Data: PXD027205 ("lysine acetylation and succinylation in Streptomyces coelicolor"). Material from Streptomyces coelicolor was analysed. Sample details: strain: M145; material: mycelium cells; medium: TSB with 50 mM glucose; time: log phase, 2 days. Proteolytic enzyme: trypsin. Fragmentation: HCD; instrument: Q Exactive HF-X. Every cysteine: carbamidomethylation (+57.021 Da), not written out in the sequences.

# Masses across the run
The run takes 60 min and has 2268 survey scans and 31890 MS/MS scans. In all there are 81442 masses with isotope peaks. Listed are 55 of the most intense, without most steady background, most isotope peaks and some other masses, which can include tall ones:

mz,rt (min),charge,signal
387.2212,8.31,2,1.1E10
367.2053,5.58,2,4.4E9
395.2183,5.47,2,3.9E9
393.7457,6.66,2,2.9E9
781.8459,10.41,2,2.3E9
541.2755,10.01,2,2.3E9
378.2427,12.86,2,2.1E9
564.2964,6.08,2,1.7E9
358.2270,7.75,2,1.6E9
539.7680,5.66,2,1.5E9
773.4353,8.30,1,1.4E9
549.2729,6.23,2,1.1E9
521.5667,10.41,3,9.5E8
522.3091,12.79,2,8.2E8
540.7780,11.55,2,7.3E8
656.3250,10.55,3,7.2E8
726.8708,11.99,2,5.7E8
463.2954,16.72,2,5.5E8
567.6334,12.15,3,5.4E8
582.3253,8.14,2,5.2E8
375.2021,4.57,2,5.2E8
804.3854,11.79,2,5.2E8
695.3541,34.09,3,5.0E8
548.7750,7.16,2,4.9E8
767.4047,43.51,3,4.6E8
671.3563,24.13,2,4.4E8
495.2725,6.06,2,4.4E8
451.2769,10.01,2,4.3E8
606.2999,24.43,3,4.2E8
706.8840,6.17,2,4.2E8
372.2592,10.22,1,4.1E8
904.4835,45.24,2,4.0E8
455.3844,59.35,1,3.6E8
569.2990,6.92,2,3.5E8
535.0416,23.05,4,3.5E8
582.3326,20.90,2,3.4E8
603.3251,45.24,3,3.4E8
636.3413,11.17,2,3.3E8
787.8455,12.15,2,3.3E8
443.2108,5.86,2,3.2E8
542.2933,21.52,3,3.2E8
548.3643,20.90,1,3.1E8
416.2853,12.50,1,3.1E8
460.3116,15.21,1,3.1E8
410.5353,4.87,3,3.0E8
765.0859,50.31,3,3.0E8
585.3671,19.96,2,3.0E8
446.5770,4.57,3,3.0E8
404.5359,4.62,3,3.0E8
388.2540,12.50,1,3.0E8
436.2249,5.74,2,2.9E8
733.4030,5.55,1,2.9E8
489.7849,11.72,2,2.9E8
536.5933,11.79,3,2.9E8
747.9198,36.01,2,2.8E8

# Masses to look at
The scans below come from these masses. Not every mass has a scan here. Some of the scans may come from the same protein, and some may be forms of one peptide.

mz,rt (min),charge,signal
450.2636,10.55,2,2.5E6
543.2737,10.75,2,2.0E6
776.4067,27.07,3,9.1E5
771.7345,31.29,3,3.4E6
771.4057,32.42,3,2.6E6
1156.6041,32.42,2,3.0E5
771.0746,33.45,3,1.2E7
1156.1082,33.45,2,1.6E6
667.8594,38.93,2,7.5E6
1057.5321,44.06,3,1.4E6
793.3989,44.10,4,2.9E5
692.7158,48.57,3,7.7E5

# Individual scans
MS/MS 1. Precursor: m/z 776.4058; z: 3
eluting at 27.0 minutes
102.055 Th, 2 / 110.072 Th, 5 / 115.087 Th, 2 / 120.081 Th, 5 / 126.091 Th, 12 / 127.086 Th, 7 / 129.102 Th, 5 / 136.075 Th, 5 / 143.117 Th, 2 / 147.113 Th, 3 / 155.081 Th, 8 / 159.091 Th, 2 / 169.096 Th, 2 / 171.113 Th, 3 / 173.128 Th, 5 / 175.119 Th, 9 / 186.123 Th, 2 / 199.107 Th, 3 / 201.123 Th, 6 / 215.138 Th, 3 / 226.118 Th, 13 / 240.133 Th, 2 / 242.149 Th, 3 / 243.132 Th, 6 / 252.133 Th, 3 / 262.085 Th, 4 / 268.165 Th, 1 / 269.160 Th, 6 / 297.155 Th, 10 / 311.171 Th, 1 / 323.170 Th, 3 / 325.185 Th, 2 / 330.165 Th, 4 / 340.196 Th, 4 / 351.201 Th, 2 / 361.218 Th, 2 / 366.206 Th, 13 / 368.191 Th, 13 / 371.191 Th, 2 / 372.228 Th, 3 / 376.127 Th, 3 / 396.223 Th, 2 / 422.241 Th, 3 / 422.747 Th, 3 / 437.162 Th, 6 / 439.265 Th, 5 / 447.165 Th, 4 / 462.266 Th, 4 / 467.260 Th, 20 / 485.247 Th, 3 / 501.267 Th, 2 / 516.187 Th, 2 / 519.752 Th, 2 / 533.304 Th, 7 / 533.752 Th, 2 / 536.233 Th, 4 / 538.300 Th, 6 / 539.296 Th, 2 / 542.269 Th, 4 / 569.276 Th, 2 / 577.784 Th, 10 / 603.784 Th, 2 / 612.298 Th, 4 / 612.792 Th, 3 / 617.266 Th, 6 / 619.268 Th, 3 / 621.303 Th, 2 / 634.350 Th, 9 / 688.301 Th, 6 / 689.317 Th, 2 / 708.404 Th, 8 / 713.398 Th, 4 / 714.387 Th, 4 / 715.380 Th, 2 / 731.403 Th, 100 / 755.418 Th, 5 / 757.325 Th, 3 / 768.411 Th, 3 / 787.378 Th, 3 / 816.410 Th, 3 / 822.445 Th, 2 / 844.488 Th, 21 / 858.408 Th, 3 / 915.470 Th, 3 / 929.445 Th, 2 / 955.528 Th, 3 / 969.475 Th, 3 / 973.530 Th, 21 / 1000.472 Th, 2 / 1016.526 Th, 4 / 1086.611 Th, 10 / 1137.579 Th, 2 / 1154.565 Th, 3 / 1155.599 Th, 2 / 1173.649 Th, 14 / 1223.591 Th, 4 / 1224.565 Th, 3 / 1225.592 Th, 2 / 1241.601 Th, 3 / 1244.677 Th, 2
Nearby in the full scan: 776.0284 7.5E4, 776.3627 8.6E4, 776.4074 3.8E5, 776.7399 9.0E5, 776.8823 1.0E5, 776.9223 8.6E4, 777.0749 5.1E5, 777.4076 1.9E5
Rank 1: GPAAAVAK[Acetyl]NM[Oxidation]NASLELPTATSVR
How sure: confident
Protein: Multifunctional 2-oxoglutarate metabolism enzyme (SCO5281, Q9FBR4)
Matched peaks: 175.119 (y(1)) | 361.218 (y(3)) | 462.266 (y(4)) | 533.304 (y(5)) | 634.350 (y(6)) | 731.403 (y(7)) | 366.206 (y(7)++) | 844.488 (y(8)) | 422.747 (y(8)++) | 973.530 (y(9)) | 1086.611 (y(10)) | 1173.649 (y(11)) | 1244.677 (y(12)) | 155.081 (b(2)) | 226.118 (b(3)) | 297.155 (b(4)) | 368.191 (b(5)) | 467.260 (b(6)) | 538.300 (b(7)) | 708.404 (b(8)) | 822.445 (b(9)) | 969.475 (b(10)) | 485.247 (b(10)++) | 542.269 (b(11)++) | 1154.565 (b(12)) | 577.784 (b(12)++) | 1241.601 (b(13)) | 621.303 (b(13)++) | 713.398 (y(7)-H2O) | 955.528 (y(9)-H2O) | 533.752 (b(11)-NH3++) | 569.276 (b(12)-NH3++) | 1223.591 (b(13)-H2O) | 1224.565 (b(13)-NH3) | 612.298 (b(13)-H2O++) | 612.792 (b(13)-NH3++) | 127.086 (a(2)) | 269.160 (a(4)) | 340.196 (a(5)) | 439.265 (a(6)) | 169.096 (int(PA)) | 171.113 (int(AV)) | 173.128 (int(SL-CO)) | 199.107 (int(PT)) | 201.123 (int(SL)) | 215.138 (int(LE-CO)) | 240.133 (int(PAA)) | 242.149 (int(AK[Acetyl])) | 243.132 (int(LE)) | 262.085 (int(NM[Oxidation])) | 311.171 (int(PAAA)) | 330.165 (int(SLE)) | 371.191 (int(PTAT)) | 376.127 (int(NM[Oxidation]N)) | 447.165 (int(NM[Oxidation]NA)) | 102.055 (immonium E) | 126.091 (immonium K(ac)-NH3) | 143.117 (immonium K(ac))

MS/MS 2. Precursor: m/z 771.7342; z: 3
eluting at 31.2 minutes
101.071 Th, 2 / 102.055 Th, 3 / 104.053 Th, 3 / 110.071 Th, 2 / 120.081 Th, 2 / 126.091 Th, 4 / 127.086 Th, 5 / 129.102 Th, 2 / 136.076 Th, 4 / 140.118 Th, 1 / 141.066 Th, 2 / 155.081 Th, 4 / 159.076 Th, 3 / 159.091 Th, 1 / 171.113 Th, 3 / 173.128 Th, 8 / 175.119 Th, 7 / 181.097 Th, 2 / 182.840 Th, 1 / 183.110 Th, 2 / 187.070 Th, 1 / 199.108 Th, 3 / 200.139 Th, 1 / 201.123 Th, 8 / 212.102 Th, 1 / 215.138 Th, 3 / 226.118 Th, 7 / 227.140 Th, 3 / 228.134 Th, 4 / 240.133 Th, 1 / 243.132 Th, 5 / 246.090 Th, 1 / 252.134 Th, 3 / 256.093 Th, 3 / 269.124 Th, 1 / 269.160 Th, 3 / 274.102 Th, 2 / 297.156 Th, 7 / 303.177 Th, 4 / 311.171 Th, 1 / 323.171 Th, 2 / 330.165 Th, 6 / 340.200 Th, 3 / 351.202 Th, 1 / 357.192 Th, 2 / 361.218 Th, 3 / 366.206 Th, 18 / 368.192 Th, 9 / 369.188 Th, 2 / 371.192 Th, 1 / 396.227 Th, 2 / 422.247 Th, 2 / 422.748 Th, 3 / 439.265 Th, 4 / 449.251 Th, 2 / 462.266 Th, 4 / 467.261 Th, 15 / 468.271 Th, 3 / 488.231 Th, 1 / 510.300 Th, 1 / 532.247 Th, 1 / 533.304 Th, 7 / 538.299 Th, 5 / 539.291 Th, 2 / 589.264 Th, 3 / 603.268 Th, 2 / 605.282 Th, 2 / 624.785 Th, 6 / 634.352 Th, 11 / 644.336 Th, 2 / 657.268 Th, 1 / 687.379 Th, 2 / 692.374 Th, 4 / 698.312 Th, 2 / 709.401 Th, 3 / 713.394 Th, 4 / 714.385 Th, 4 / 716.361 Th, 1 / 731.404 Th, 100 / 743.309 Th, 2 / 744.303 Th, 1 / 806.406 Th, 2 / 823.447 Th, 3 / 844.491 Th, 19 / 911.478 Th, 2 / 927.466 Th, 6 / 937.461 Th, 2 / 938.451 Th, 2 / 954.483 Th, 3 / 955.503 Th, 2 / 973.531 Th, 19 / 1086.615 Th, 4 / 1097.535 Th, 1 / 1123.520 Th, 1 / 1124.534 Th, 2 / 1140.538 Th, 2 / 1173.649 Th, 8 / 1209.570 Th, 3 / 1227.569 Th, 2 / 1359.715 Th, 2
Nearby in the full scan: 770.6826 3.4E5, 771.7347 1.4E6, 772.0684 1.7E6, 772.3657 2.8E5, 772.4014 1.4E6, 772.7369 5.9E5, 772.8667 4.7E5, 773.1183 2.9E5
Against scan 1, the neutral mass is about 14.01 Da lighter. Shared peaks include scan 1's y(6), y(7), y(7)++, y(8), y(8)++, y(9), y(10) and y(11). Shifted by that mass: that scan's b(12) to 1140.538, b(13) to 1227.569.
Rank 1: GPAAAVAK[Formyl]NM[Oxidation]NASLELPTATSVR
How sure: fairly confident
Protein: Multifunctional 2-oxoglutarate metabolism enzyme (SCO5281, Q9FBR4)
Matched peaks: 175.119 (y(1)) | 361.218 (y(3)) | 462.266 (y(4)) | 533.304 (y(5)) | 634.352 (y(6)) | 731.404 (y(7)) | 366.206 (y(7)++) | 844.491 (y(8)) | 422.748 (y(8)++) | 973.531 (y(9)) | 1086.615 (y(10)) | 1173.649 (y(11)) | 155.081 (b(2)) | 226.118 (b(3)) | 297.156 (b(4)) | 368.192 (b(5)) | 467.261 (b(6)) | 538.299 (b(7)) | 1140.538 (b(12)) | 1227.569 (b(13)) | 713.394 (y(7)-H2O) | 449.251 (b(6)-H2O) | 937.461 (b(10)-H2O) | 1123.520 (b(12)-NH3) | 1209.570 (b(13)-H2O) | 605.282 (b(13)-H2O++) | 127.086 (a(2)) | 269.160 (a(4)) | 340.200 (a(5)) | 439.265 (a(6)) | 510.300 (a(7)) | 141.066 (int(AS-H2O)) | 159.076 (int(AS)) | 171.113 (int(AV)) | 173.128 (int(SL-CO)) | 181.097 (int(PT-H2O)) | 199.108 (int(PT)) | 200.139 (int(AK[Formyl]-CO)) | 201.123 (int(SL)) | 215.138 (int(LE-CO)) | 228.134 (int(AK[Formyl])) | 240.133 (int(PAA)) | 243.132 (int(LE)) | 311.171 (int(PAAA)) | 330.165 (int(SLE)) | 371.192 (int(PTAT)) | 102.055 (immonium E) | 104.053 (immonium M)

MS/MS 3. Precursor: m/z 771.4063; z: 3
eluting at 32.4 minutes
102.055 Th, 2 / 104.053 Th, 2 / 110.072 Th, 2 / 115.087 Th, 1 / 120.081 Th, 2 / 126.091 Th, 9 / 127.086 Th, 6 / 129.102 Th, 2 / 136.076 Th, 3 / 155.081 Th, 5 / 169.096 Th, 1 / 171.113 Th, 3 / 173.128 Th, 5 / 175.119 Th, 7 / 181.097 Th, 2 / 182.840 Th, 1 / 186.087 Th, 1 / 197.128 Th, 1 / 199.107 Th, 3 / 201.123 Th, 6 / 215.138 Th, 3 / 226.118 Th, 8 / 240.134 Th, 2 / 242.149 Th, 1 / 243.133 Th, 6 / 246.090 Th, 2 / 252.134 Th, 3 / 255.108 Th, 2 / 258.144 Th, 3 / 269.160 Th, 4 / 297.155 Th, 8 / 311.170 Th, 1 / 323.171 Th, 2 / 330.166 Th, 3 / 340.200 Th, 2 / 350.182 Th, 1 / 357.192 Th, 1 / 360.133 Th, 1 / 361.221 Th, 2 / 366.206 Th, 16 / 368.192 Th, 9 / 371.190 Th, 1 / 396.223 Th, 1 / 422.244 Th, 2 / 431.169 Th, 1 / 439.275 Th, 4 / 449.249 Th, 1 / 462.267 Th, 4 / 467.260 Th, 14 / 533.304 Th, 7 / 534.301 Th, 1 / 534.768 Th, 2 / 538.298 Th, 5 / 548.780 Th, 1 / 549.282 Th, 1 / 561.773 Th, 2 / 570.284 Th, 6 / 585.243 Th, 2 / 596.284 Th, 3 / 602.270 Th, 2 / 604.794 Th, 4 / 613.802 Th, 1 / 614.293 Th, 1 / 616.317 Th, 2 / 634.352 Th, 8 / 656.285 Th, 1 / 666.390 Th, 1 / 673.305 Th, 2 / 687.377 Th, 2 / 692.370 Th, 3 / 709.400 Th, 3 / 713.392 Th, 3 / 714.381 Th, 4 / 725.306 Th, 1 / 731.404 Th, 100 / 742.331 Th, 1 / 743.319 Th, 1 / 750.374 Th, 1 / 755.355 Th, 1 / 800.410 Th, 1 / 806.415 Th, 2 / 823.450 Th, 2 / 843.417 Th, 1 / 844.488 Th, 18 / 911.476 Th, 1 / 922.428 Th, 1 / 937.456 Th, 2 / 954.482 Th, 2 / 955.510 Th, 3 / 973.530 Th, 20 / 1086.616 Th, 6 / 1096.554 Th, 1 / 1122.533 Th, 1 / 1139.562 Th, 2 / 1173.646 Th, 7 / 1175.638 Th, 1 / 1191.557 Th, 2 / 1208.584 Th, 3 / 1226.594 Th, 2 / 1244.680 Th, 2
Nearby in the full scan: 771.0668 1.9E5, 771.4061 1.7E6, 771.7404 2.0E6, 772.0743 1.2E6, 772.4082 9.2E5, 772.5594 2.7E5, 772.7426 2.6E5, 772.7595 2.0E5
Compared with scan 2, this peptide measures about 0.98 Da lighter. Recurring here: that scan's y(5), y(6), y(7), y(7)++, y(8), y(9), y(10) and y(11). Shifted by that mass: that scan's b(12) to 1139.562, b(13) to 1226.594.
Rank 1: GPAAAVAK[Carbamyl]NMNASLELPTATSVR
How sure: fairly confident
Protein: Multifunctional 2-oxoglutarate metabolism enzyme (SCO5281, Q9FBR4)
Matched peaks: 175.119 (y(1)) | 361.221 (y(3)) | 462.267 (y(4)) | 533.304 (y(5)) | 634.352 (y(6)) | 731.404 (y(7)) | 366.206 (y(7)++) | 844.488 (y(8)) | 973.530 (y(9)) | 1086.616 (y(10)) | 1173.646 (y(11)) | 1244.680 (y(12)) | 155.081 (b(2)) | 226.118 (b(3)) | 297.155 (b(4)) | 368.192 (b(5)) | 467.260 (b(6)) | 538.298 (b(7)) | 709.400 (b(8)) | 954.482 (b(10)) | 534.768 (b(11)++) | 1139.562 (b(12)) | 570.284 (b(12)++) | 1226.594 (b(13)) | 613.802 (b(13)++) | 713.392 (y(7)-H2O) | 714.381 (y(7)-NH3) | 350.182 (b(5)-H2O) | 449.249 (b(6)-H2O) | 692.370 (b(8)-NH3) | 806.415 (b(9)-NH3) | 937.456 (b(10)-NH3) | 1122.533 (b(12)-NH3) | 561.773 (b(12)-NH3++) | 1208.584 (b(13)-H2O) | 604.794 (b(13)-H2O++) | 127.086 (a(2)) | 269.160 (a(4)) | 340.200 (a(5)) | 169.096 (int(PA)) | 171.113 (int(AV)) | 173.128 (int(SL-CO)) | 181.097 (int(PT-H2O)) | 186.087 (int(NA)) | 199.107 (int(PT)) | 201.123 (int(SL)) | 215.138 (int(LE-CO)) | 240.134 (int(PAA)) | 242.149 (int(AAV)) | 243.133 (int(LE)) | 246.090 (int(NM)) | 311.170 (int(PAAA)) | 330.166 (int(SLE)) | 360.133 (int(NMN)) | 371.190 (int(PTAT)) | 431.169 (int(NMNA)) | 102.055 (immonium E) | 104.053 (immonium M)

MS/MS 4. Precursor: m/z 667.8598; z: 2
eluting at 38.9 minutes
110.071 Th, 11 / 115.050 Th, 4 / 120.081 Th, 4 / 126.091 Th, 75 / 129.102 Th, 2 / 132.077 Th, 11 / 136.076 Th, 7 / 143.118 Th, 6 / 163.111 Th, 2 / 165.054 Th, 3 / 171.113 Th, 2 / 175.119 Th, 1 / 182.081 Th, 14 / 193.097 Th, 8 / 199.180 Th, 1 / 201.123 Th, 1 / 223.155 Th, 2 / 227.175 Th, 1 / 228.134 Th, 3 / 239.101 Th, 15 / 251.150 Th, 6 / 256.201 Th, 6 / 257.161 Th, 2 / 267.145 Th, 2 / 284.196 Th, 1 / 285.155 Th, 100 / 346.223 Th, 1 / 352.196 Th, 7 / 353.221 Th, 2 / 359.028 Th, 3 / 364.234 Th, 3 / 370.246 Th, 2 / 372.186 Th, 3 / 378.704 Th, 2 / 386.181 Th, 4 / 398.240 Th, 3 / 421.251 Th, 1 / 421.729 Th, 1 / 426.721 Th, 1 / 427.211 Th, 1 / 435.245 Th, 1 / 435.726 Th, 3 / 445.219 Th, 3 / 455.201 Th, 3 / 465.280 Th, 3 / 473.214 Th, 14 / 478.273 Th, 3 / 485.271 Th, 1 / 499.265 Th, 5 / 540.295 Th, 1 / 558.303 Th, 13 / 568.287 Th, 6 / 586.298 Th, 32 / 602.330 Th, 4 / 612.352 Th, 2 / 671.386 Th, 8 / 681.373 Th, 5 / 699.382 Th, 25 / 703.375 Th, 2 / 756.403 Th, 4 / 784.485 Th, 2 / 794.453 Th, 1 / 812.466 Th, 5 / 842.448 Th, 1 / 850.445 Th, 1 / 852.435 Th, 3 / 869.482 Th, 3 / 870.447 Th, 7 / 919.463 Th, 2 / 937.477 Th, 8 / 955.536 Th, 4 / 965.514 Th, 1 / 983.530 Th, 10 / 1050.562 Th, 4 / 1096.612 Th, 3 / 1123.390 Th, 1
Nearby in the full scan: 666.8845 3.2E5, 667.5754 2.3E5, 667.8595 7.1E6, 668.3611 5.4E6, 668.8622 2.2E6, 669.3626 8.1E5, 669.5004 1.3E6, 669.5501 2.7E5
Rank 1: GGK[Acetyl]ISFTHLIGY
How sure: confident
Protein: Multifunctional 2-oxoglutarate metabolism enzyme (SCO5281, Q9FBR4)
Matched peaks: 182.081 (y(1)) | 239.101 (y(2)) | 602.330 (y(5)) | 703.375 (y(6)) | 850.445 (y(7)) | 937.477 (y(8)) | 1050.562 (y(9)) | 115.050 (b(2)) | 285.155 (b(3)) | 398.240 (b(4)) | 485.271 (b(5)) | 870.447 (b(8)) | 435.726 (b(8)++) | 983.530 (b(9)) | 1096.612 (b(10)) | 919.463 (y(8)-H2O) | 267.145 (b(3)-H2O) | 852.435 (b(8)-H2O) | 426.721 (b(8)-H2O++) | 427.211 (b(8)-NH3++) | 965.514 (b(9)-H2O) | 540.295 (b(10)-NH3++) | 257.161 (a(3)) | 370.246 (a(4)) | 842.448 (a(8)) | 955.536 (a(9)) | 171.113 (int(IG)) | 199.180 (int(LI-CO)) | 201.123 (int(IS)) | 223.155 (int(HL-CO)) | 227.175 (int(LI)) | 228.134 (int(GK[Acetyl])) | 251.150 (int(HL)) | 256.201 (int(K[Acetyl]I-CO)) | 284.196 (int(K[Acetyl]I)) | 352.196 (int(THL)) | 364.234 (int(HLI)) | 386.181 (int(FTH)) | 465.280 (int(THLI)) | 473.214 (int(SFTH)) | 499.265 (int(FTHL)) | 110.071 (immonium H) | 120.081 (immonium F) | 126.091 (immonium K(ac)-NH3) | 136.076 (immonium Y) | 143.118 (immonium K(ac))

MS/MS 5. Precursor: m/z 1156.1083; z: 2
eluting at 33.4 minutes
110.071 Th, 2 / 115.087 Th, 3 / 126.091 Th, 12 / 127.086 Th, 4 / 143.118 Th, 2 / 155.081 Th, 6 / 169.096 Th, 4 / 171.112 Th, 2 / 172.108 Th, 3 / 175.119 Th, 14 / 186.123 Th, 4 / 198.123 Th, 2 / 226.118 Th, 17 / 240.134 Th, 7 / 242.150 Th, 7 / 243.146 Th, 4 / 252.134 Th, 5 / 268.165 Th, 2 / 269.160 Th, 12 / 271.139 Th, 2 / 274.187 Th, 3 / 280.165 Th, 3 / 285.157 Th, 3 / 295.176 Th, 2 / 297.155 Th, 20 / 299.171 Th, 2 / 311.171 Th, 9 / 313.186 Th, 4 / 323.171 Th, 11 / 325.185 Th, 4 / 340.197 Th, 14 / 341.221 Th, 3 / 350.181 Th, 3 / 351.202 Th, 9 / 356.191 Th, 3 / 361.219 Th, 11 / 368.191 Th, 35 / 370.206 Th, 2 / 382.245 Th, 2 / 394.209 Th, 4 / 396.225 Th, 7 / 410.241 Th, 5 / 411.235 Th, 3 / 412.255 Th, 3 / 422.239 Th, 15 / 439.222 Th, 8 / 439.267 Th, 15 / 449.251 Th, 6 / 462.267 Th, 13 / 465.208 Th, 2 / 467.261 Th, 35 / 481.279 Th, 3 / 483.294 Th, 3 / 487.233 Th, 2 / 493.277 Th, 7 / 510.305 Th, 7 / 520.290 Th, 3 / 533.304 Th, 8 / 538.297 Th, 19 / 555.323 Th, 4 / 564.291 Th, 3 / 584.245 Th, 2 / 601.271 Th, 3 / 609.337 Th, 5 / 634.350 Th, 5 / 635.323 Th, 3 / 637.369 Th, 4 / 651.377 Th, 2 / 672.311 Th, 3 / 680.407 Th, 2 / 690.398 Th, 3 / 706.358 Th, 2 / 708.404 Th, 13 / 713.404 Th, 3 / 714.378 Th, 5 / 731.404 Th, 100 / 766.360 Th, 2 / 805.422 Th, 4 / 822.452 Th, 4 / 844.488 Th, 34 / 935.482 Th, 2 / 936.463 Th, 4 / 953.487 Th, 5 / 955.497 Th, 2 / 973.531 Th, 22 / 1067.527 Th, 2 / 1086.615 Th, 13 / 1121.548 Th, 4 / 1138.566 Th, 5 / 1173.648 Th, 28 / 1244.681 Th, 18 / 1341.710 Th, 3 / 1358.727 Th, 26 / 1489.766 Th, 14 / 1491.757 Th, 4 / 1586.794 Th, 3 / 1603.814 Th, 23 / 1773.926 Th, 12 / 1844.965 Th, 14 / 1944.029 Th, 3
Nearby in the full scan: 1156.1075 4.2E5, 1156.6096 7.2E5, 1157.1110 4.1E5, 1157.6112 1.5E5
Against scan 1, this peptide measures about 15.99 Da lighter. The peaks in common include that scan's y(5), y(6), y(7), y(8), y(9), y(10), y(11) and y(12). Shifted by that mass: scan 1's b(10) to 953.487, b(12) to 1138.566.
Rank 1: GPAAAVAK[Acetyl]NMNASLELPTATSVR
How sure: confident
Protein: Multifunctional 2-oxoglutarate metabolism enzyme (SCO5281, Q9FBR4)
Matched peaks: 175.119 (y(1)) | 274.187 (y(2)) | 361.219 (y(3)) | 462.267 (y(4)) | 533.304 (y(5)) | 634.350 (y(6)) | 731.404 (y(7)) | 844.488 (y(8)) | 973.531 (y(9)) | 1086.615 (y(10)) | 1173.648 (y(11)) | 1244.681 (y(12)) | 1358.727 (y(13)) | 1489.766 (y(14)) | 1603.814 (y(15)) | 1773.926 (y(16)) | 1844.965 (y(17)) | 1944.029 (y(18)) | 155.081 (b(2)) | 226.118 (b(3)) | 297.155 (b(4)) | 368.191 (b(5)) | 467.261 (b(6)) | 538.297 (b(7)) | 708.404 (b(8)) | 822.452 (b(9)) | 953.487 (b(10)) | 1067.527 (b(11)) | 1138.566 (b(12)) | 714.378 (y(7)-NH3) | 1341.710 (y(13)-NH3) | 1586.794 (y(15)-NH3) | 350.181 (b(5)-H2O) | 449.251 (b(6)-H2O) | 520.290 (b(7)-H2O) | 690.398 (b(8)-H2O) | 805.422 (b(9)-NH3) | 935.482 (b(10)-H2O) | 936.463 (b(10)-NH3) | 1121.548 (b(12)-NH3) | 127.086 (a(2)) | 198.123 (a(3)) | 269.160 (a(4)) | 340.197 (a(5)) | 439.267 (a(6)) | 510.305 (a(7)) | 680.407 (a(8)) | 169.096 (int(PA)) | 171.112 (int(AV)) | 240.134 (int(PAA)) | 242.150 (int(AK[Acetyl])) | 285.157 (int(K[Acetyl]N)) | 311.171 (int(PAAA)) | 313.186 (int(AAAV)) | 341.221 (int(VAK[Acetyl])) | 356.191 (int(AK[Acetyl]N)) | 410.241 (int(PAAAV)) | 412.255 (int(AVAK[Acetyl])) | 481.279 (int(PAAAVA)) | 487.233 (int(AK[Acetyl]NM)) | 126.091 (immonium K(ac)-NH3) | 143.118 (immonium K(ac))

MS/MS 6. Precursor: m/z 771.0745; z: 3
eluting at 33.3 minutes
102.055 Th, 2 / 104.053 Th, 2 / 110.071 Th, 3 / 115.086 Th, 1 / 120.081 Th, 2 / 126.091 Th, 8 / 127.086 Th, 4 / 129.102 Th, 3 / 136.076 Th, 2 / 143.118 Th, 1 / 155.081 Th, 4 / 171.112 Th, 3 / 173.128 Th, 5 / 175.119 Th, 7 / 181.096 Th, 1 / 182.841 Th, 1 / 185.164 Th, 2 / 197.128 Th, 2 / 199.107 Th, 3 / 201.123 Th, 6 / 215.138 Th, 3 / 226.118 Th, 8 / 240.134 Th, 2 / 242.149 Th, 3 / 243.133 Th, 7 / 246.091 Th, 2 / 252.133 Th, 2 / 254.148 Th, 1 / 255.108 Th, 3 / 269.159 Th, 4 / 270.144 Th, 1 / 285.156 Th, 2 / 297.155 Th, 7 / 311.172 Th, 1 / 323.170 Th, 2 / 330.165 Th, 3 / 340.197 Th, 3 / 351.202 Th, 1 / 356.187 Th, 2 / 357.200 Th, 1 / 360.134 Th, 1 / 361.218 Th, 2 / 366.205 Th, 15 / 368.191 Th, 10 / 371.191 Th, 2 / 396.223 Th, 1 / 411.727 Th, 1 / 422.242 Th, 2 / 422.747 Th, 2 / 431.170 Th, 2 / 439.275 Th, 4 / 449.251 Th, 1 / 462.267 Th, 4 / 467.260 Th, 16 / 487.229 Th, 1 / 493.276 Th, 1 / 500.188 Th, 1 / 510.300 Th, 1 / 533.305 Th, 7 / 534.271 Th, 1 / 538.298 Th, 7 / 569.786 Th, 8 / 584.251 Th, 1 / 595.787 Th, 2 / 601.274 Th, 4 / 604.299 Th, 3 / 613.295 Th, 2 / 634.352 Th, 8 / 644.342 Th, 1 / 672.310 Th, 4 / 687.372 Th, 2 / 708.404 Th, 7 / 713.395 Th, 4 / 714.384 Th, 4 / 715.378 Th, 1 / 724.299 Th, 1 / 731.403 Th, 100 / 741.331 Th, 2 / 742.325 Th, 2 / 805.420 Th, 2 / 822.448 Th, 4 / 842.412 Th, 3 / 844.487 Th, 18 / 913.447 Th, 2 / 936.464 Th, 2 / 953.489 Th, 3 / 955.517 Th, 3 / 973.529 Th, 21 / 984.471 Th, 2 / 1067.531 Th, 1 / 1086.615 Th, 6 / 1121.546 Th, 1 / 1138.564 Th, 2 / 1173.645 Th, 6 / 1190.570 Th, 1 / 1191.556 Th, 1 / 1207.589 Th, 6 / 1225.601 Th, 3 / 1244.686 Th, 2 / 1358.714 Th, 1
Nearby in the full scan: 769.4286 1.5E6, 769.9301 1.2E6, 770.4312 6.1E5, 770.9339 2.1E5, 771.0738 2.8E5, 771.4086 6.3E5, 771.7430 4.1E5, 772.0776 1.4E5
The same neutral mass as scan 5, in a different charge state and at about the same time. Recurring here: that scan's y(6), y(7), y(8), y(9), y(10), y(11), y(12) and y(13).
Rank 1: GPAAAVAK[Acetyl]NMNASLELPTATSVR
How sure: confident
Protein: Multifunctional 2-oxoglutarate metabolism enzyme (SCO5281, Q9FBR4)
Matched peaks: 175.119 (y(1)) | 361.218 (y(3)) | 462.267 (y(4)) | 533.305 (y(5)) | 634.352 (y(6)) | 731.403 (y(7)) | 366.205 (y(7)++) | 844.487 (y(8)) | 422.747 (y(8)++) | 973.529 (y(9)) | 1086.615 (y(10)) | 1173.645 (y(11)) | 1244.686 (y(12)) | 1358.714 (y(13)) | 155.081 (b(2)) | 226.118 (b(3)) | 297.155 (b(4)) | 368.191 (b(5)) | 467.260 (b(6)) | 538.298 (b(7)) | 708.404 (b(8)) | 822.448 (b(9)) | 411.727 (b(9)++) | 953.489 (b(10)) | 1067.531 (b(11)) | 534.271 (b(11)++) | 1138.564 (b(12)) | 569.786 (b(12)++) | 1225.601 (b(13)) | 713.395 (y(7)-H2O) | 714.384 (y(7)-NH3) | 357.200 (y(7)-H2O++) | 955.517 (y(9)-H2O) | 449.251 (b(6)-H2O) | 805.420 (b(9)-NH3) | 936.464 (b(10)-NH3) | 1121.546 (b(12)-NH3) | 1207.589 (b(13)-H2O) | 604.299 (b(13)-H2O++) | 127.086 (a(2)) | 269.159 (a(4)) | 340.197 (a(5)) | 510.300 (a(7)) | 171.112 (int(AV)) | 173.128 (int(SL-CO)) | 181.096 (int(PT-H2O)) | 199.107 (int(PT)) | 201.123 (int(SL)) | 215.138 (int(LE-CO)) | 240.134 (int(PAA)) | 242.149 (int(AK[Acetyl])) | 243.133 (int(LE)) | 246.091 (int(NM)) | 252.133 (int(PTA-H2O)) | 270.144 (int(PTA)) | 285.156 (int(K[Acetyl]N)) | 311.172 (int(PAAA)) | 330.165 (int(SLE)) | 360.134 (int(NMN)) | 371.191 (int(PTAT)) | 431.170 (int(NMNA)) | 487.229 (int(AK[Acetyl]NM)) | 102.055 (immonium E) | 104.053 (immonium M) | 126.091 (immonium K(ac)-NH3) | 143.118 (immonium K(ac))

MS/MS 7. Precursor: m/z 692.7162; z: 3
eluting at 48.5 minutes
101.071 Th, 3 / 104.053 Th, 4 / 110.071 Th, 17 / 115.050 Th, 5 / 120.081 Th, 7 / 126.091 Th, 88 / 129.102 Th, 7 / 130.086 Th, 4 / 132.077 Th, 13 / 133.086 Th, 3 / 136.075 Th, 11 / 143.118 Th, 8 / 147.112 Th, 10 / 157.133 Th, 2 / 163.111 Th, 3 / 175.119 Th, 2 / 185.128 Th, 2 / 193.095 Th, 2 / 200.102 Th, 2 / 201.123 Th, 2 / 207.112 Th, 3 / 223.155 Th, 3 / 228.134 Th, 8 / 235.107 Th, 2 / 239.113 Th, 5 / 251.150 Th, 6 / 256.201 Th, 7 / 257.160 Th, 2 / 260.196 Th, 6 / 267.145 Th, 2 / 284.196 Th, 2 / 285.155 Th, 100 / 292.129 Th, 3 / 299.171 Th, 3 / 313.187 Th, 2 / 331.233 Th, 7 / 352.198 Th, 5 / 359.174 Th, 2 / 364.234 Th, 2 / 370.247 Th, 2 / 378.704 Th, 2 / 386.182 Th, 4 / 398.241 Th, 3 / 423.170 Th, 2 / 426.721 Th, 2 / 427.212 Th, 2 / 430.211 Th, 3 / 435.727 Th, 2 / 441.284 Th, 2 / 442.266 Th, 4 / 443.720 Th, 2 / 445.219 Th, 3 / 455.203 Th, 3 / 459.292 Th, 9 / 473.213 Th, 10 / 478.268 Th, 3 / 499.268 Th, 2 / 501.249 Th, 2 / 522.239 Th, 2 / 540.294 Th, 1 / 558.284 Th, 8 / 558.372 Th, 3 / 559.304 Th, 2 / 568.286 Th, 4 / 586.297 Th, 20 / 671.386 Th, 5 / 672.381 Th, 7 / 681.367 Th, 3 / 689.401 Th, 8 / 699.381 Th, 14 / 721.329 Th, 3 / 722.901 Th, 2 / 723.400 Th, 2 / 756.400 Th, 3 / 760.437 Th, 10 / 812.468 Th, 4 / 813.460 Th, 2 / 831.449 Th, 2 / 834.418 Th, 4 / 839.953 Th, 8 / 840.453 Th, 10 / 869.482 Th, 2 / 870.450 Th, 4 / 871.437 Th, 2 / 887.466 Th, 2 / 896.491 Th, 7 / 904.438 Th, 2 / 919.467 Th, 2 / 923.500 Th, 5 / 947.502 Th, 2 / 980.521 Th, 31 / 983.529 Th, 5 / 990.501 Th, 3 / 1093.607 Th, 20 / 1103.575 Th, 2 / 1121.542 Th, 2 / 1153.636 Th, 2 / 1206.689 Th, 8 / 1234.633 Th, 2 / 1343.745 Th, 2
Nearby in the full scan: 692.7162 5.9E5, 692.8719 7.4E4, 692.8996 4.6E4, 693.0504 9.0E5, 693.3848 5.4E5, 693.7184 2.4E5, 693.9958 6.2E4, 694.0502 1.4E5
Compared with scan 4, the neutral mass is about 741.42 Da heavier. Shared peaks include scan 4's b(2), b(3), b(4), b(8), b(8)++ and b(9). Shifted by that mass: that scan's y(1) to 923.500 (y(8) here), y(2) to 980.521 (y(9) here), y(5) to 1343.745 (y(12) here).
Rank 1: GGK[Acetyl]ISFTHLIGYAMVQAIK
How sure: confident
Protein: Multifunctional 2-oxoglutarate metabolism enzyme (SCO5281, Q9FBR4)
Matched peaks: 147.112 (y(1)) | 260.196 (y(2)) | 331.233 (y(3)) | 459.292 (y(4)) | 689.401 (y(6)) | 760.437 (y(7)) | 923.500 (y(8)) | 980.521 (y(9)) | 1093.607 (y(10)) | 1206.689 (y(11)) | 1343.745 (y(12)) | 672.381 (y(12)++) | 722.901 (y(13)++) | 839.953 (y(15)++) | 896.491 (y(16)++) | 115.050 (b(2)) | 285.155 (b(3)) | 398.241 (b(4)) | 870.450 (b(8)) | 435.727 (b(8)++) | 983.529 (b(9)) | 1153.636 (b(11)) | 129.102 (y(1)-H2O) | 130.086 (y(1)-NH3) | 441.284 (y(4)-H2O) | 442.266 (y(4)-NH3) | 267.145 (b(3)-H2O) | 426.721 (b(8)-H2O++) | 427.212 (b(8)-NH3++) | 540.294 (b(10)-NH3++) | 257.160 (a(3)) | 370.247 (a(4)) | 157.133 (int(AI-CO)) | 185.128 (int(AI)) | 200.102 (int(QA)) | 201.123 (int(IS)) | 207.112 (int(SF-CO)) | 223.155 (int(HL-CO)) | 228.134 (int(GK[Acetyl])) | 235.107 (int(SF)) | 239.113 (int(TH)) | 251.150 (int(HL)) | 256.201 (int(K[Acetyl]I-CO)) | 284.196 (int(K[Acetyl]I)) | 292.129 (int(GYA)) | 299.171 (int(VQA)) | 313.187 (int(QAI)) | 352.198 (int(THL)) | 359.174 (int(MVQ)) | 364.234 (int(HLI)) | 386.182 (int(FTH)) | 423.170 (int(GYAM)) | 430.211 (int(AMVQ)) | 473.213 (int(SFTH)) | 499.268 (int(FTHL)) | 101.071 (immonium Q) | 104.053 (immonium M) | 110.071 (immonium H) | 120.081 (immonium F) | 126.091 (immonium K(ac)-NH3) | 136.075 (immonium Y) | 143.118 (immonium K(ac)) | 723.400 (y(13)++ 13C) | 840.453 (y(15)++ 13C)

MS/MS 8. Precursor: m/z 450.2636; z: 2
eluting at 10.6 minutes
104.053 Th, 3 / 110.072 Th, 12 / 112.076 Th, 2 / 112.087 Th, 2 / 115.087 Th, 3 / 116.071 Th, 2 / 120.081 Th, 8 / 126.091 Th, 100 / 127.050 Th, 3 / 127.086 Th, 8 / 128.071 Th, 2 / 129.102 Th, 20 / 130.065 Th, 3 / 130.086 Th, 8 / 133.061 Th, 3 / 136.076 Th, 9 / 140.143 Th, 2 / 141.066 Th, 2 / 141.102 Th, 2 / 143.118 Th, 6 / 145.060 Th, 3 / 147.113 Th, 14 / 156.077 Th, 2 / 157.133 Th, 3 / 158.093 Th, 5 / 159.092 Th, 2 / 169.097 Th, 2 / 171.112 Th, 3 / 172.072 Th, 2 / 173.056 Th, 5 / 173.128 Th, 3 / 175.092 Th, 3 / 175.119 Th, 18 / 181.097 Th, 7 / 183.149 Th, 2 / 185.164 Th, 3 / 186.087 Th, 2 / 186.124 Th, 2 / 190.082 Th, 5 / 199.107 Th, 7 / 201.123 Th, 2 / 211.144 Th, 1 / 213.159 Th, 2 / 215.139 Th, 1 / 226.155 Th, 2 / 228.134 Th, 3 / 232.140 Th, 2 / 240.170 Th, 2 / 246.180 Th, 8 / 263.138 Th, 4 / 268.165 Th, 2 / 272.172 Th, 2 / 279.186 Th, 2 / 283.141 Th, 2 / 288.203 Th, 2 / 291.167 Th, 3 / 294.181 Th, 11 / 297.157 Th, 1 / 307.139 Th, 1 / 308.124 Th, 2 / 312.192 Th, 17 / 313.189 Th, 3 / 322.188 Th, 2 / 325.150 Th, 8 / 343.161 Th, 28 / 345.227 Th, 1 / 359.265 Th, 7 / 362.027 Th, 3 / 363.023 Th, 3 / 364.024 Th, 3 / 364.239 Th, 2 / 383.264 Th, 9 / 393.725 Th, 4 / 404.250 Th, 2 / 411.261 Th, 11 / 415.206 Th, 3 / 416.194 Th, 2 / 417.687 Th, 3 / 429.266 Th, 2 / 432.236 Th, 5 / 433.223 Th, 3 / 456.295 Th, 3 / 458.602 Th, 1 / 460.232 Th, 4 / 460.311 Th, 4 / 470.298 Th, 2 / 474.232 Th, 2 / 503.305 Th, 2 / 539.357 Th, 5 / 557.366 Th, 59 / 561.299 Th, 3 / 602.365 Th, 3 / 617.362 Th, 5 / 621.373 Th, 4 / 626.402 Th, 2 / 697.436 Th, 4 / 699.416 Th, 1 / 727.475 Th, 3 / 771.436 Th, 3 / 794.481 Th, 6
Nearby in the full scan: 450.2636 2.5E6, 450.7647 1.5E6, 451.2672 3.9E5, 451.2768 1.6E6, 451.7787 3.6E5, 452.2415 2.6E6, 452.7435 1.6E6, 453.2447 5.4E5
Rank 1: DGK[Acetyl]PTLVK
How sure: confident
Protein: Multifunctional 2-oxoglutarate metabolism enzyme (SCO5281, Q9FBR4)
Matched peaks: 147.113 (y(1)) | 246.180 (y(2)) | 359.265 (y(3)) | 460.311 (y(4)) | 557.366 (y(5)) | 279.186 (y(5)++) | 727.475 (y(6)) | 364.239 (y(6)++) | 173.056 (b(2)) | 343.161 (b(3)) | 129.102 (y(1)-H2O) | 130.086 (y(1)-NH3) | 539.357 (y(5)-H2O) | 325.150 (b(3)-H2O) | 145.060 (a(2)) | 294.181 (int(PTL-H2O)) | 312.192 (int(PTL)) | 411.261 (int(PTLV)) | 126.091 (immonium K(ac)-NH3) | 143.118 (immonium K(ac))

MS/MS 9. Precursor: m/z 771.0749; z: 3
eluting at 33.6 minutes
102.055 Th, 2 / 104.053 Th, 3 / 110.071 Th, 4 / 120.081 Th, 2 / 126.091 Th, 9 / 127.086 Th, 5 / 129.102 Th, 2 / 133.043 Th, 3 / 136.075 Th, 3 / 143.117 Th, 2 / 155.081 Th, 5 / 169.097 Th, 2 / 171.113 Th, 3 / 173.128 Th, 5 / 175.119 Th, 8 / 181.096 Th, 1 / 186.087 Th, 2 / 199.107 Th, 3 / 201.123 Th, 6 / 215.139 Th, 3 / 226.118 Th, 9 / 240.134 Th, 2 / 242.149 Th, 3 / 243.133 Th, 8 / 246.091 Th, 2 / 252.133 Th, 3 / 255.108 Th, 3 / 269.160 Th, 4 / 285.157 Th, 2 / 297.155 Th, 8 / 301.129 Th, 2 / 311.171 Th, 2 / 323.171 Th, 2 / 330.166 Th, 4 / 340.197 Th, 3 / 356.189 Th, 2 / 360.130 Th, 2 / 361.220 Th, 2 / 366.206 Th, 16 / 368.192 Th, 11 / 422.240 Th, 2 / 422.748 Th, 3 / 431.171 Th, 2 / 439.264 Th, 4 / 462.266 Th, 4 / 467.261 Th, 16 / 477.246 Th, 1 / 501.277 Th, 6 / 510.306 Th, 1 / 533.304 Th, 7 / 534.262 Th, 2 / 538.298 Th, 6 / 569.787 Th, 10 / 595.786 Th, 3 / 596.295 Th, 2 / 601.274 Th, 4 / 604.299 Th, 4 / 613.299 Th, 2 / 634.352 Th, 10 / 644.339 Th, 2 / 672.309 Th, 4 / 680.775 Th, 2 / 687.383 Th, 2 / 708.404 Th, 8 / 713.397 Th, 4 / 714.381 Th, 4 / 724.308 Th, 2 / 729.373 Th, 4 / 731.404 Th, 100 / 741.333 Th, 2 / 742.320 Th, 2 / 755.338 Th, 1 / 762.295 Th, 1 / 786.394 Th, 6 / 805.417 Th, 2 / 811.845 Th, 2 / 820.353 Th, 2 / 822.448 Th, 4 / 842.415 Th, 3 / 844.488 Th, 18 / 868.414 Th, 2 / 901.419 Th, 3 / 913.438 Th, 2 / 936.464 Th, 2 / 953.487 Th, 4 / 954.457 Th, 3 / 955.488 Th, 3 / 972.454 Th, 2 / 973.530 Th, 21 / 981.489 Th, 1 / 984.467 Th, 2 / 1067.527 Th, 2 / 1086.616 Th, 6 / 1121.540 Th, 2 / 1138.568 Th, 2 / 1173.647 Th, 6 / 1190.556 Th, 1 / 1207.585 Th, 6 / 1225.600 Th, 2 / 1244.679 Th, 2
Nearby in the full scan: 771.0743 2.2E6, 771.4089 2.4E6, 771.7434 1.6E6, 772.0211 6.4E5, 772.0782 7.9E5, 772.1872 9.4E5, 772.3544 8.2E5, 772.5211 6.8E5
Same neutral mass as scan 5, at another charge and at about the same time. Shared peaks include scan 5's y(5), y(6), y(7), y(8), y(9), y(10), y(11) and y(12).
Rank 1: GPAAAVAK[Acetyl]NMNASLELPTATSVR
How sure: confident
Protein: Multifunctional 2-oxoglutarate metabolism enzyme (SCO5281, Q9FBR4)
Matched peaks: 175.119 (y(1)) | 361.220 (y(3)) | 462.266 (y(4)) | 533.304 (y(5)) | 634.352 (y(6)) | 731.404 (y(7)) | 366.206 (y(7)++) | 844.488 (y(8)) | 422.748 (y(8)++) | 973.530 (y(9)) | 1086.616 (y(10)) | 1173.647 (y(11)) | 1244.679 (y(12)) | 155.081 (b(2)) | 226.118 (b(3)) | 297.155 (b(4)) | 368.192 (b(5)) | 467.261 (b(6)) | 538.298 (b(7)) | 708.404 (b(8)) | 822.448 (b(9)) | 953.487 (b(10)) | 477.246 (b(10)++) | 1067.527 (b(11)) | 1138.568 (b(12)) | 569.787 (b(12)++) | 1225.600 (b(13)) | 613.299 (b(13)++) | 713.397 (y(7)-H2O) | 714.381 (y(7)-NH3) | 805.417 (b(9)-NH3) | 936.464 (b(10)-NH3) | 1121.540 (b(12)-NH3) | 1207.585 (b(13)-H2O) | 604.299 (b(13)-H2O++) | 127.086 (a(2)) | 269.160 (a(4)) | 340.197 (a(5)) | 439.264 (a(6)) | 510.306 (a(7)) | 169.097 (int(PA)) | 171.113 (int(AV)) | 173.128 (int(SL-CO)) | 181.096 (int(PT-H2O)) | 186.087 (int(NA)) | 199.107 (int(PT)) | 201.123 (int(SL)) | 215.139 (int(LE-CO)) | 240.134 (int(PAA)) | 242.149 (int(AK[Acetyl])) | 243.133 (int(LE)) | 246.091 (int(NM)) | 285.157 (int(K[Acetyl]N)) | 311.171 (int(PAAA)) | 330.166 (int(SLE)) | 360.130 (int(NMN)) | 431.171 (int(NMNA)) | 102.055 (immonium E) | 104.053 (immonium M) | 126.091 (immonium K(ac)-NH3) | 143.117 (immonium K(ac))

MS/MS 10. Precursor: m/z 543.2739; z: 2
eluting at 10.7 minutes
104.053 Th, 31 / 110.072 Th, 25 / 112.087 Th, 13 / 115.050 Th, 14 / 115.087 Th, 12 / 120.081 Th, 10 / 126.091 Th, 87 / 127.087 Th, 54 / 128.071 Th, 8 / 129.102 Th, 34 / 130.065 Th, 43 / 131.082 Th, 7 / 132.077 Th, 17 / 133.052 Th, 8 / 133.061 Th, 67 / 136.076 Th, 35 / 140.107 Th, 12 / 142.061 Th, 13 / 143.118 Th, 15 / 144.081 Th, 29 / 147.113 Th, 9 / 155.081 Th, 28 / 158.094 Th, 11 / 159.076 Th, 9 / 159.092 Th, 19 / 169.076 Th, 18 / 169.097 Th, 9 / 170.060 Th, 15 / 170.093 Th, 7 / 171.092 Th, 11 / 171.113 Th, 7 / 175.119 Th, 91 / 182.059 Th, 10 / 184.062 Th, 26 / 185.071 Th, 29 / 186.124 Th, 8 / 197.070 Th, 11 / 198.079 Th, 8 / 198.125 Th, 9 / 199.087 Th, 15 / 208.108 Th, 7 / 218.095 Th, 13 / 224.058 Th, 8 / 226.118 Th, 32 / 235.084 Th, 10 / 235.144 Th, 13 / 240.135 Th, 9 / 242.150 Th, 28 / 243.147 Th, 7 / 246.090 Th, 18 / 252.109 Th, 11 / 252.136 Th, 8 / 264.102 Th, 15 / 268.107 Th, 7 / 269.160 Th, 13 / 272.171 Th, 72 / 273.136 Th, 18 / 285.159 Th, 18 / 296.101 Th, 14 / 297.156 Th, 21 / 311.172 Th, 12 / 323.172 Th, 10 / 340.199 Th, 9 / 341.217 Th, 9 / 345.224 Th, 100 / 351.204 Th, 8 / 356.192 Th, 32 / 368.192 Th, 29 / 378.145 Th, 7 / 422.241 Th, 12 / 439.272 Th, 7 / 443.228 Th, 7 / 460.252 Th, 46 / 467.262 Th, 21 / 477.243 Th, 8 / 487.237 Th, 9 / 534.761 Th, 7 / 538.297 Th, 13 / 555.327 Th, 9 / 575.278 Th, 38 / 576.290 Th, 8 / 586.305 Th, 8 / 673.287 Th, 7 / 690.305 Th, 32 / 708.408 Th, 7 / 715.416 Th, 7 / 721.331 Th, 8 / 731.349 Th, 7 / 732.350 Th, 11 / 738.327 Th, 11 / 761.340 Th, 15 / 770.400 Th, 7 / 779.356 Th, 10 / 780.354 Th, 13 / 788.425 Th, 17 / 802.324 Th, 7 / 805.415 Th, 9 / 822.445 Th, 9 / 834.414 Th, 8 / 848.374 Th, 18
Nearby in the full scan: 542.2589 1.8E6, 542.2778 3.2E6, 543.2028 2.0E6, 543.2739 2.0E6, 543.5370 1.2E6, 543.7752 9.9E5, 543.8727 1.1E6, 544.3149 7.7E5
Relative to scan 6, the neutral mass is about 1225.67 Da lighter. Shared peaks include that scan's b(2), b(3), b(4), b(5), b(6), b(7), b(8) and b(9).
Rank 1: GPAAAVAK[Acetyl]NMN
How sure: confident
Protein: Multifunctional 2-oxoglutarate metabolism enzyme (SCO5281, Q9FBR4)
Matched peaks: 133.061 (y(1)) | 264.102 (y(2)) | 378.145 (y(3)) | 155.081 (b(2)) | 226.118 (b(3)) | 297.156 (b(4)) | 368.192 (b(5)) | 467.262 (b(6)) | 538.297 (b(7)) | 708.408 (b(8)) | 822.445 (b(9)) | 477.243 (b(10)++) | 115.050 (y(1)-H2O) | 246.090 (y(2)-H2O) | 208.108 (b(3)-H2O) | 805.415 (b(9)-NH3) | 127.087 (a(2)) | 198.125 (a(3)) | 269.160 (a(4)) | 340.199 (a(5)) | 534.761 (precursor-NH3++) | 240.135 (int(PAA)) | 242.150 (int(AAV)) | 311.172 (int(PAAA)) | 341.217 (int(VAK[Acetyl])) | 356.192 (int(AK[Acetyl]N)) | 487.237 (int(AK[Acetyl]NM)) | 104.053 (immonium M) | 126.091 (immonium K(ac)-NH3) | 143.118 (immonium K(ac))

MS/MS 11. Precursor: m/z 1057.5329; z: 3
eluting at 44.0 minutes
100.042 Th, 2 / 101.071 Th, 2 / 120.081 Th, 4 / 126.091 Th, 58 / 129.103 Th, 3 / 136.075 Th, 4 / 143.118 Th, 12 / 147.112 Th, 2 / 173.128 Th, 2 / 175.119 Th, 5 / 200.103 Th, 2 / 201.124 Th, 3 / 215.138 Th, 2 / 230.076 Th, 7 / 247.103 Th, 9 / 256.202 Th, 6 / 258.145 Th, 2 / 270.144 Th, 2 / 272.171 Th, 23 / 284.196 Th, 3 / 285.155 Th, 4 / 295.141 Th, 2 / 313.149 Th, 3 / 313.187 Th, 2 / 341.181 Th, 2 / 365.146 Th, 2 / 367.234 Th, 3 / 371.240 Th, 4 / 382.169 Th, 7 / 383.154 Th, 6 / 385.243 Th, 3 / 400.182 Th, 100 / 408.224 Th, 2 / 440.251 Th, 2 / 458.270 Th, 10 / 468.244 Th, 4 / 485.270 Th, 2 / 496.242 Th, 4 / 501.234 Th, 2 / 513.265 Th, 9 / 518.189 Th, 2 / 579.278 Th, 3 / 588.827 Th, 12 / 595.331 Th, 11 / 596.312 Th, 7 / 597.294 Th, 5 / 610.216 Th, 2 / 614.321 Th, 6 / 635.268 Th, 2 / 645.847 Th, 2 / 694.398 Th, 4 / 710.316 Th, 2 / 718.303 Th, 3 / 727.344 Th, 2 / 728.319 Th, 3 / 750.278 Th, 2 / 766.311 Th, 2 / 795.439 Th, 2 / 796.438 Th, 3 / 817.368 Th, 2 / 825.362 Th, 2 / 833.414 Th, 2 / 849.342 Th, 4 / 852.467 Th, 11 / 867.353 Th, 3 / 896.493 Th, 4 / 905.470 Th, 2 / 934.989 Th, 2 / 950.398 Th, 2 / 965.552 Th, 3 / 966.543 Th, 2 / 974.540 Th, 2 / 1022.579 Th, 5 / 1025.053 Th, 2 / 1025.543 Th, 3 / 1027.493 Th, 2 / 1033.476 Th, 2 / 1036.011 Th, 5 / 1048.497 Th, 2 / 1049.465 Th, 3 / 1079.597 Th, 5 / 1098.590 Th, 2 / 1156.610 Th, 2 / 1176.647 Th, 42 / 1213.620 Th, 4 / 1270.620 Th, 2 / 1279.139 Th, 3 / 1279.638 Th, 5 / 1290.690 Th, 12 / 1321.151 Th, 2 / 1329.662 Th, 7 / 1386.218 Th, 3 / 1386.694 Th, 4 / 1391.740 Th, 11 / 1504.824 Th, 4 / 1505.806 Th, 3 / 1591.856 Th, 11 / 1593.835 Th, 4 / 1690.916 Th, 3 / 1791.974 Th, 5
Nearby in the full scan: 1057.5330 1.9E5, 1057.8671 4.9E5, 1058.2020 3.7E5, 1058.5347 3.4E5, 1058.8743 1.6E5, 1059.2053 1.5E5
Rank 1: DNK[Acetyl]LTMDDFTGVTVSLTNPGGLGTVHSVPR
How sure: confident
Protein: Multifunctional 2-oxoglutarate metabolism enzyme (SCO5281, Q9FBR4)
Matched peaks: 175.119 (y(1)) | 272.171 (y(2)) | 371.240 (y(3)) | 458.270 (y(4)) | 595.331 (y(5)) | 694.398 (y(6)) | 795.439 (y(7)) | 852.467 (y(8)) | 965.552 (y(9)) | 1022.579 (y(10)) | 1079.597 (y(11)) | 1176.647 (y(12)) | 588.827 (y(12)++) | 1290.690 (y(13)) | 645.847 (y(13)++) | 1391.740 (y(14)) | 1504.824 (y(15)) | 1591.856 (y(16)) | 796.438 (y(16)++) | 1690.916 (y(17)) | 1791.974 (y(18)) | 896.493 (y(18)++) | 974.540 (y(20)++) | 1025.053 (y(21)++) | 1098.590 (y(22)++) | 1213.620 (y(24)++) | 1279.139 (y(25)++) | 1329.662 (y(26)++) | 230.076 (b(2)) | 400.182 (b(3)) | 513.265 (b(4)) | 1270.620 (y(25)-NH3++) | 1321.151 (y(26)-NH3++) | 382.169 (b(3)-H2O) | 383.154 (b(3)-NH3) | 496.242 (b(4)-NH3) | 597.294 (b(5)-NH3) | 727.344 (b(6)-H2O) | 485.270 (a(4)) | 173.128 (int(VT-CO)) | 201.124 (int(VT)) | 215.138 (int(LT)) | 256.202 (int(K[Acetyl]L-CO)) | 258.145 (int(TGV)) | 284.196 (int(K[Acetyl]L)) | 285.155 (int(NK[Acetyl])) | 295.141 (int(TNP-H2O)) | 313.149 (int(TNP)) | 367.234 (int(K[Acetyl]LT-H2O)) | 385.243 (int(K[Acetyl]LT)) | 120.081 (immonium F) | 126.091 (immonium K(ac)-NH3) | 143.118 (immonium K(ac)) | 1279.638 (y(25)++ 13C)

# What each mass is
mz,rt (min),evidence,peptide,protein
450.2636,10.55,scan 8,DGK[Acetyl]PTLVK,Multifunctional 2-oxoglutarate metabolism enzyme (Q9FBR4)
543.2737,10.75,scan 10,GPAAAVAK[Acetyl]NMN,Multifunctional 2-oxoglutarate metabolism enzyme (Q9FBR4)
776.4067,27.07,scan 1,GPAAAVAK[Acetyl]NM[Oxidation]NASLELPTATSVR,Multifunctional 2-oxoglutarate metabolism enzyme (Q9FBR4)
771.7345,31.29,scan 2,GPAAAVAK[Formyl]NM[Oxidation]NASLELPTATSVR,Multifunctional 2-oxoglutarate metabolism enzyme (Q9FBR4)
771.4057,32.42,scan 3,GPAAAVAK[Carbamyl]NMNASLELPTATSVR,Multifunctional 2-oxoglutarate metabolism enzyme (Q9FBR4)
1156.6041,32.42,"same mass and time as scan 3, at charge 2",GPAAAVAK[Carbamyl]NMNASLELPTATSVR,Multifunctional 2-oxoglutarate metabolism enzyme (Q9FBR4)
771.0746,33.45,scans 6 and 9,GPAAAVAK[Acetyl]NMNASLELPTATSVR,Multifunctional 2-oxoglutarate metabolism enzyme (Q9FBR4)
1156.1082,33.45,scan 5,GPAAAVAK[Acetyl]NMNASLELPTATSVR,Multifunctional 2-oxoglutarate metabolism enzyme (Q9FBR4)
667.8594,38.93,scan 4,GGK[Acetyl]ISFTHLIGY,Multifunctional 2-oxoglutarate metabolism enzyme (Q9FBR4)
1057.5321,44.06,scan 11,DNK[Acetyl]LTMDDFTGVTVSLTNPGGLGTVHSVPR,Multifunctional 2-oxoglutarate metabolism enzyme (Q9FBR4)
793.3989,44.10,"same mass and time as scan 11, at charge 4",DNK[Acetyl]LTMDDFTGVTVSLTNPGGLGTVHSVPR,Multifunctional 2-oxoglutarate metabolism enzyme (Q9FBR4)
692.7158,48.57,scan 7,GGK[Acetyl]ISFTHLIGYAMVQAIK,Multifunctional 2-oxoglutarate metabolism enzyme (Q9FBR4)

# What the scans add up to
- Scans 1, 2, 3, 4, 5, 6, 7, 8, 9, 10 and 11: 6 peptides of Multifunctional 2-oxoglutarate metabolism enzyme (SCO5281, Q9FBR4). These scans cover residues 160-182, 205-223, 236-243 and 293-322 of its 1272 residues.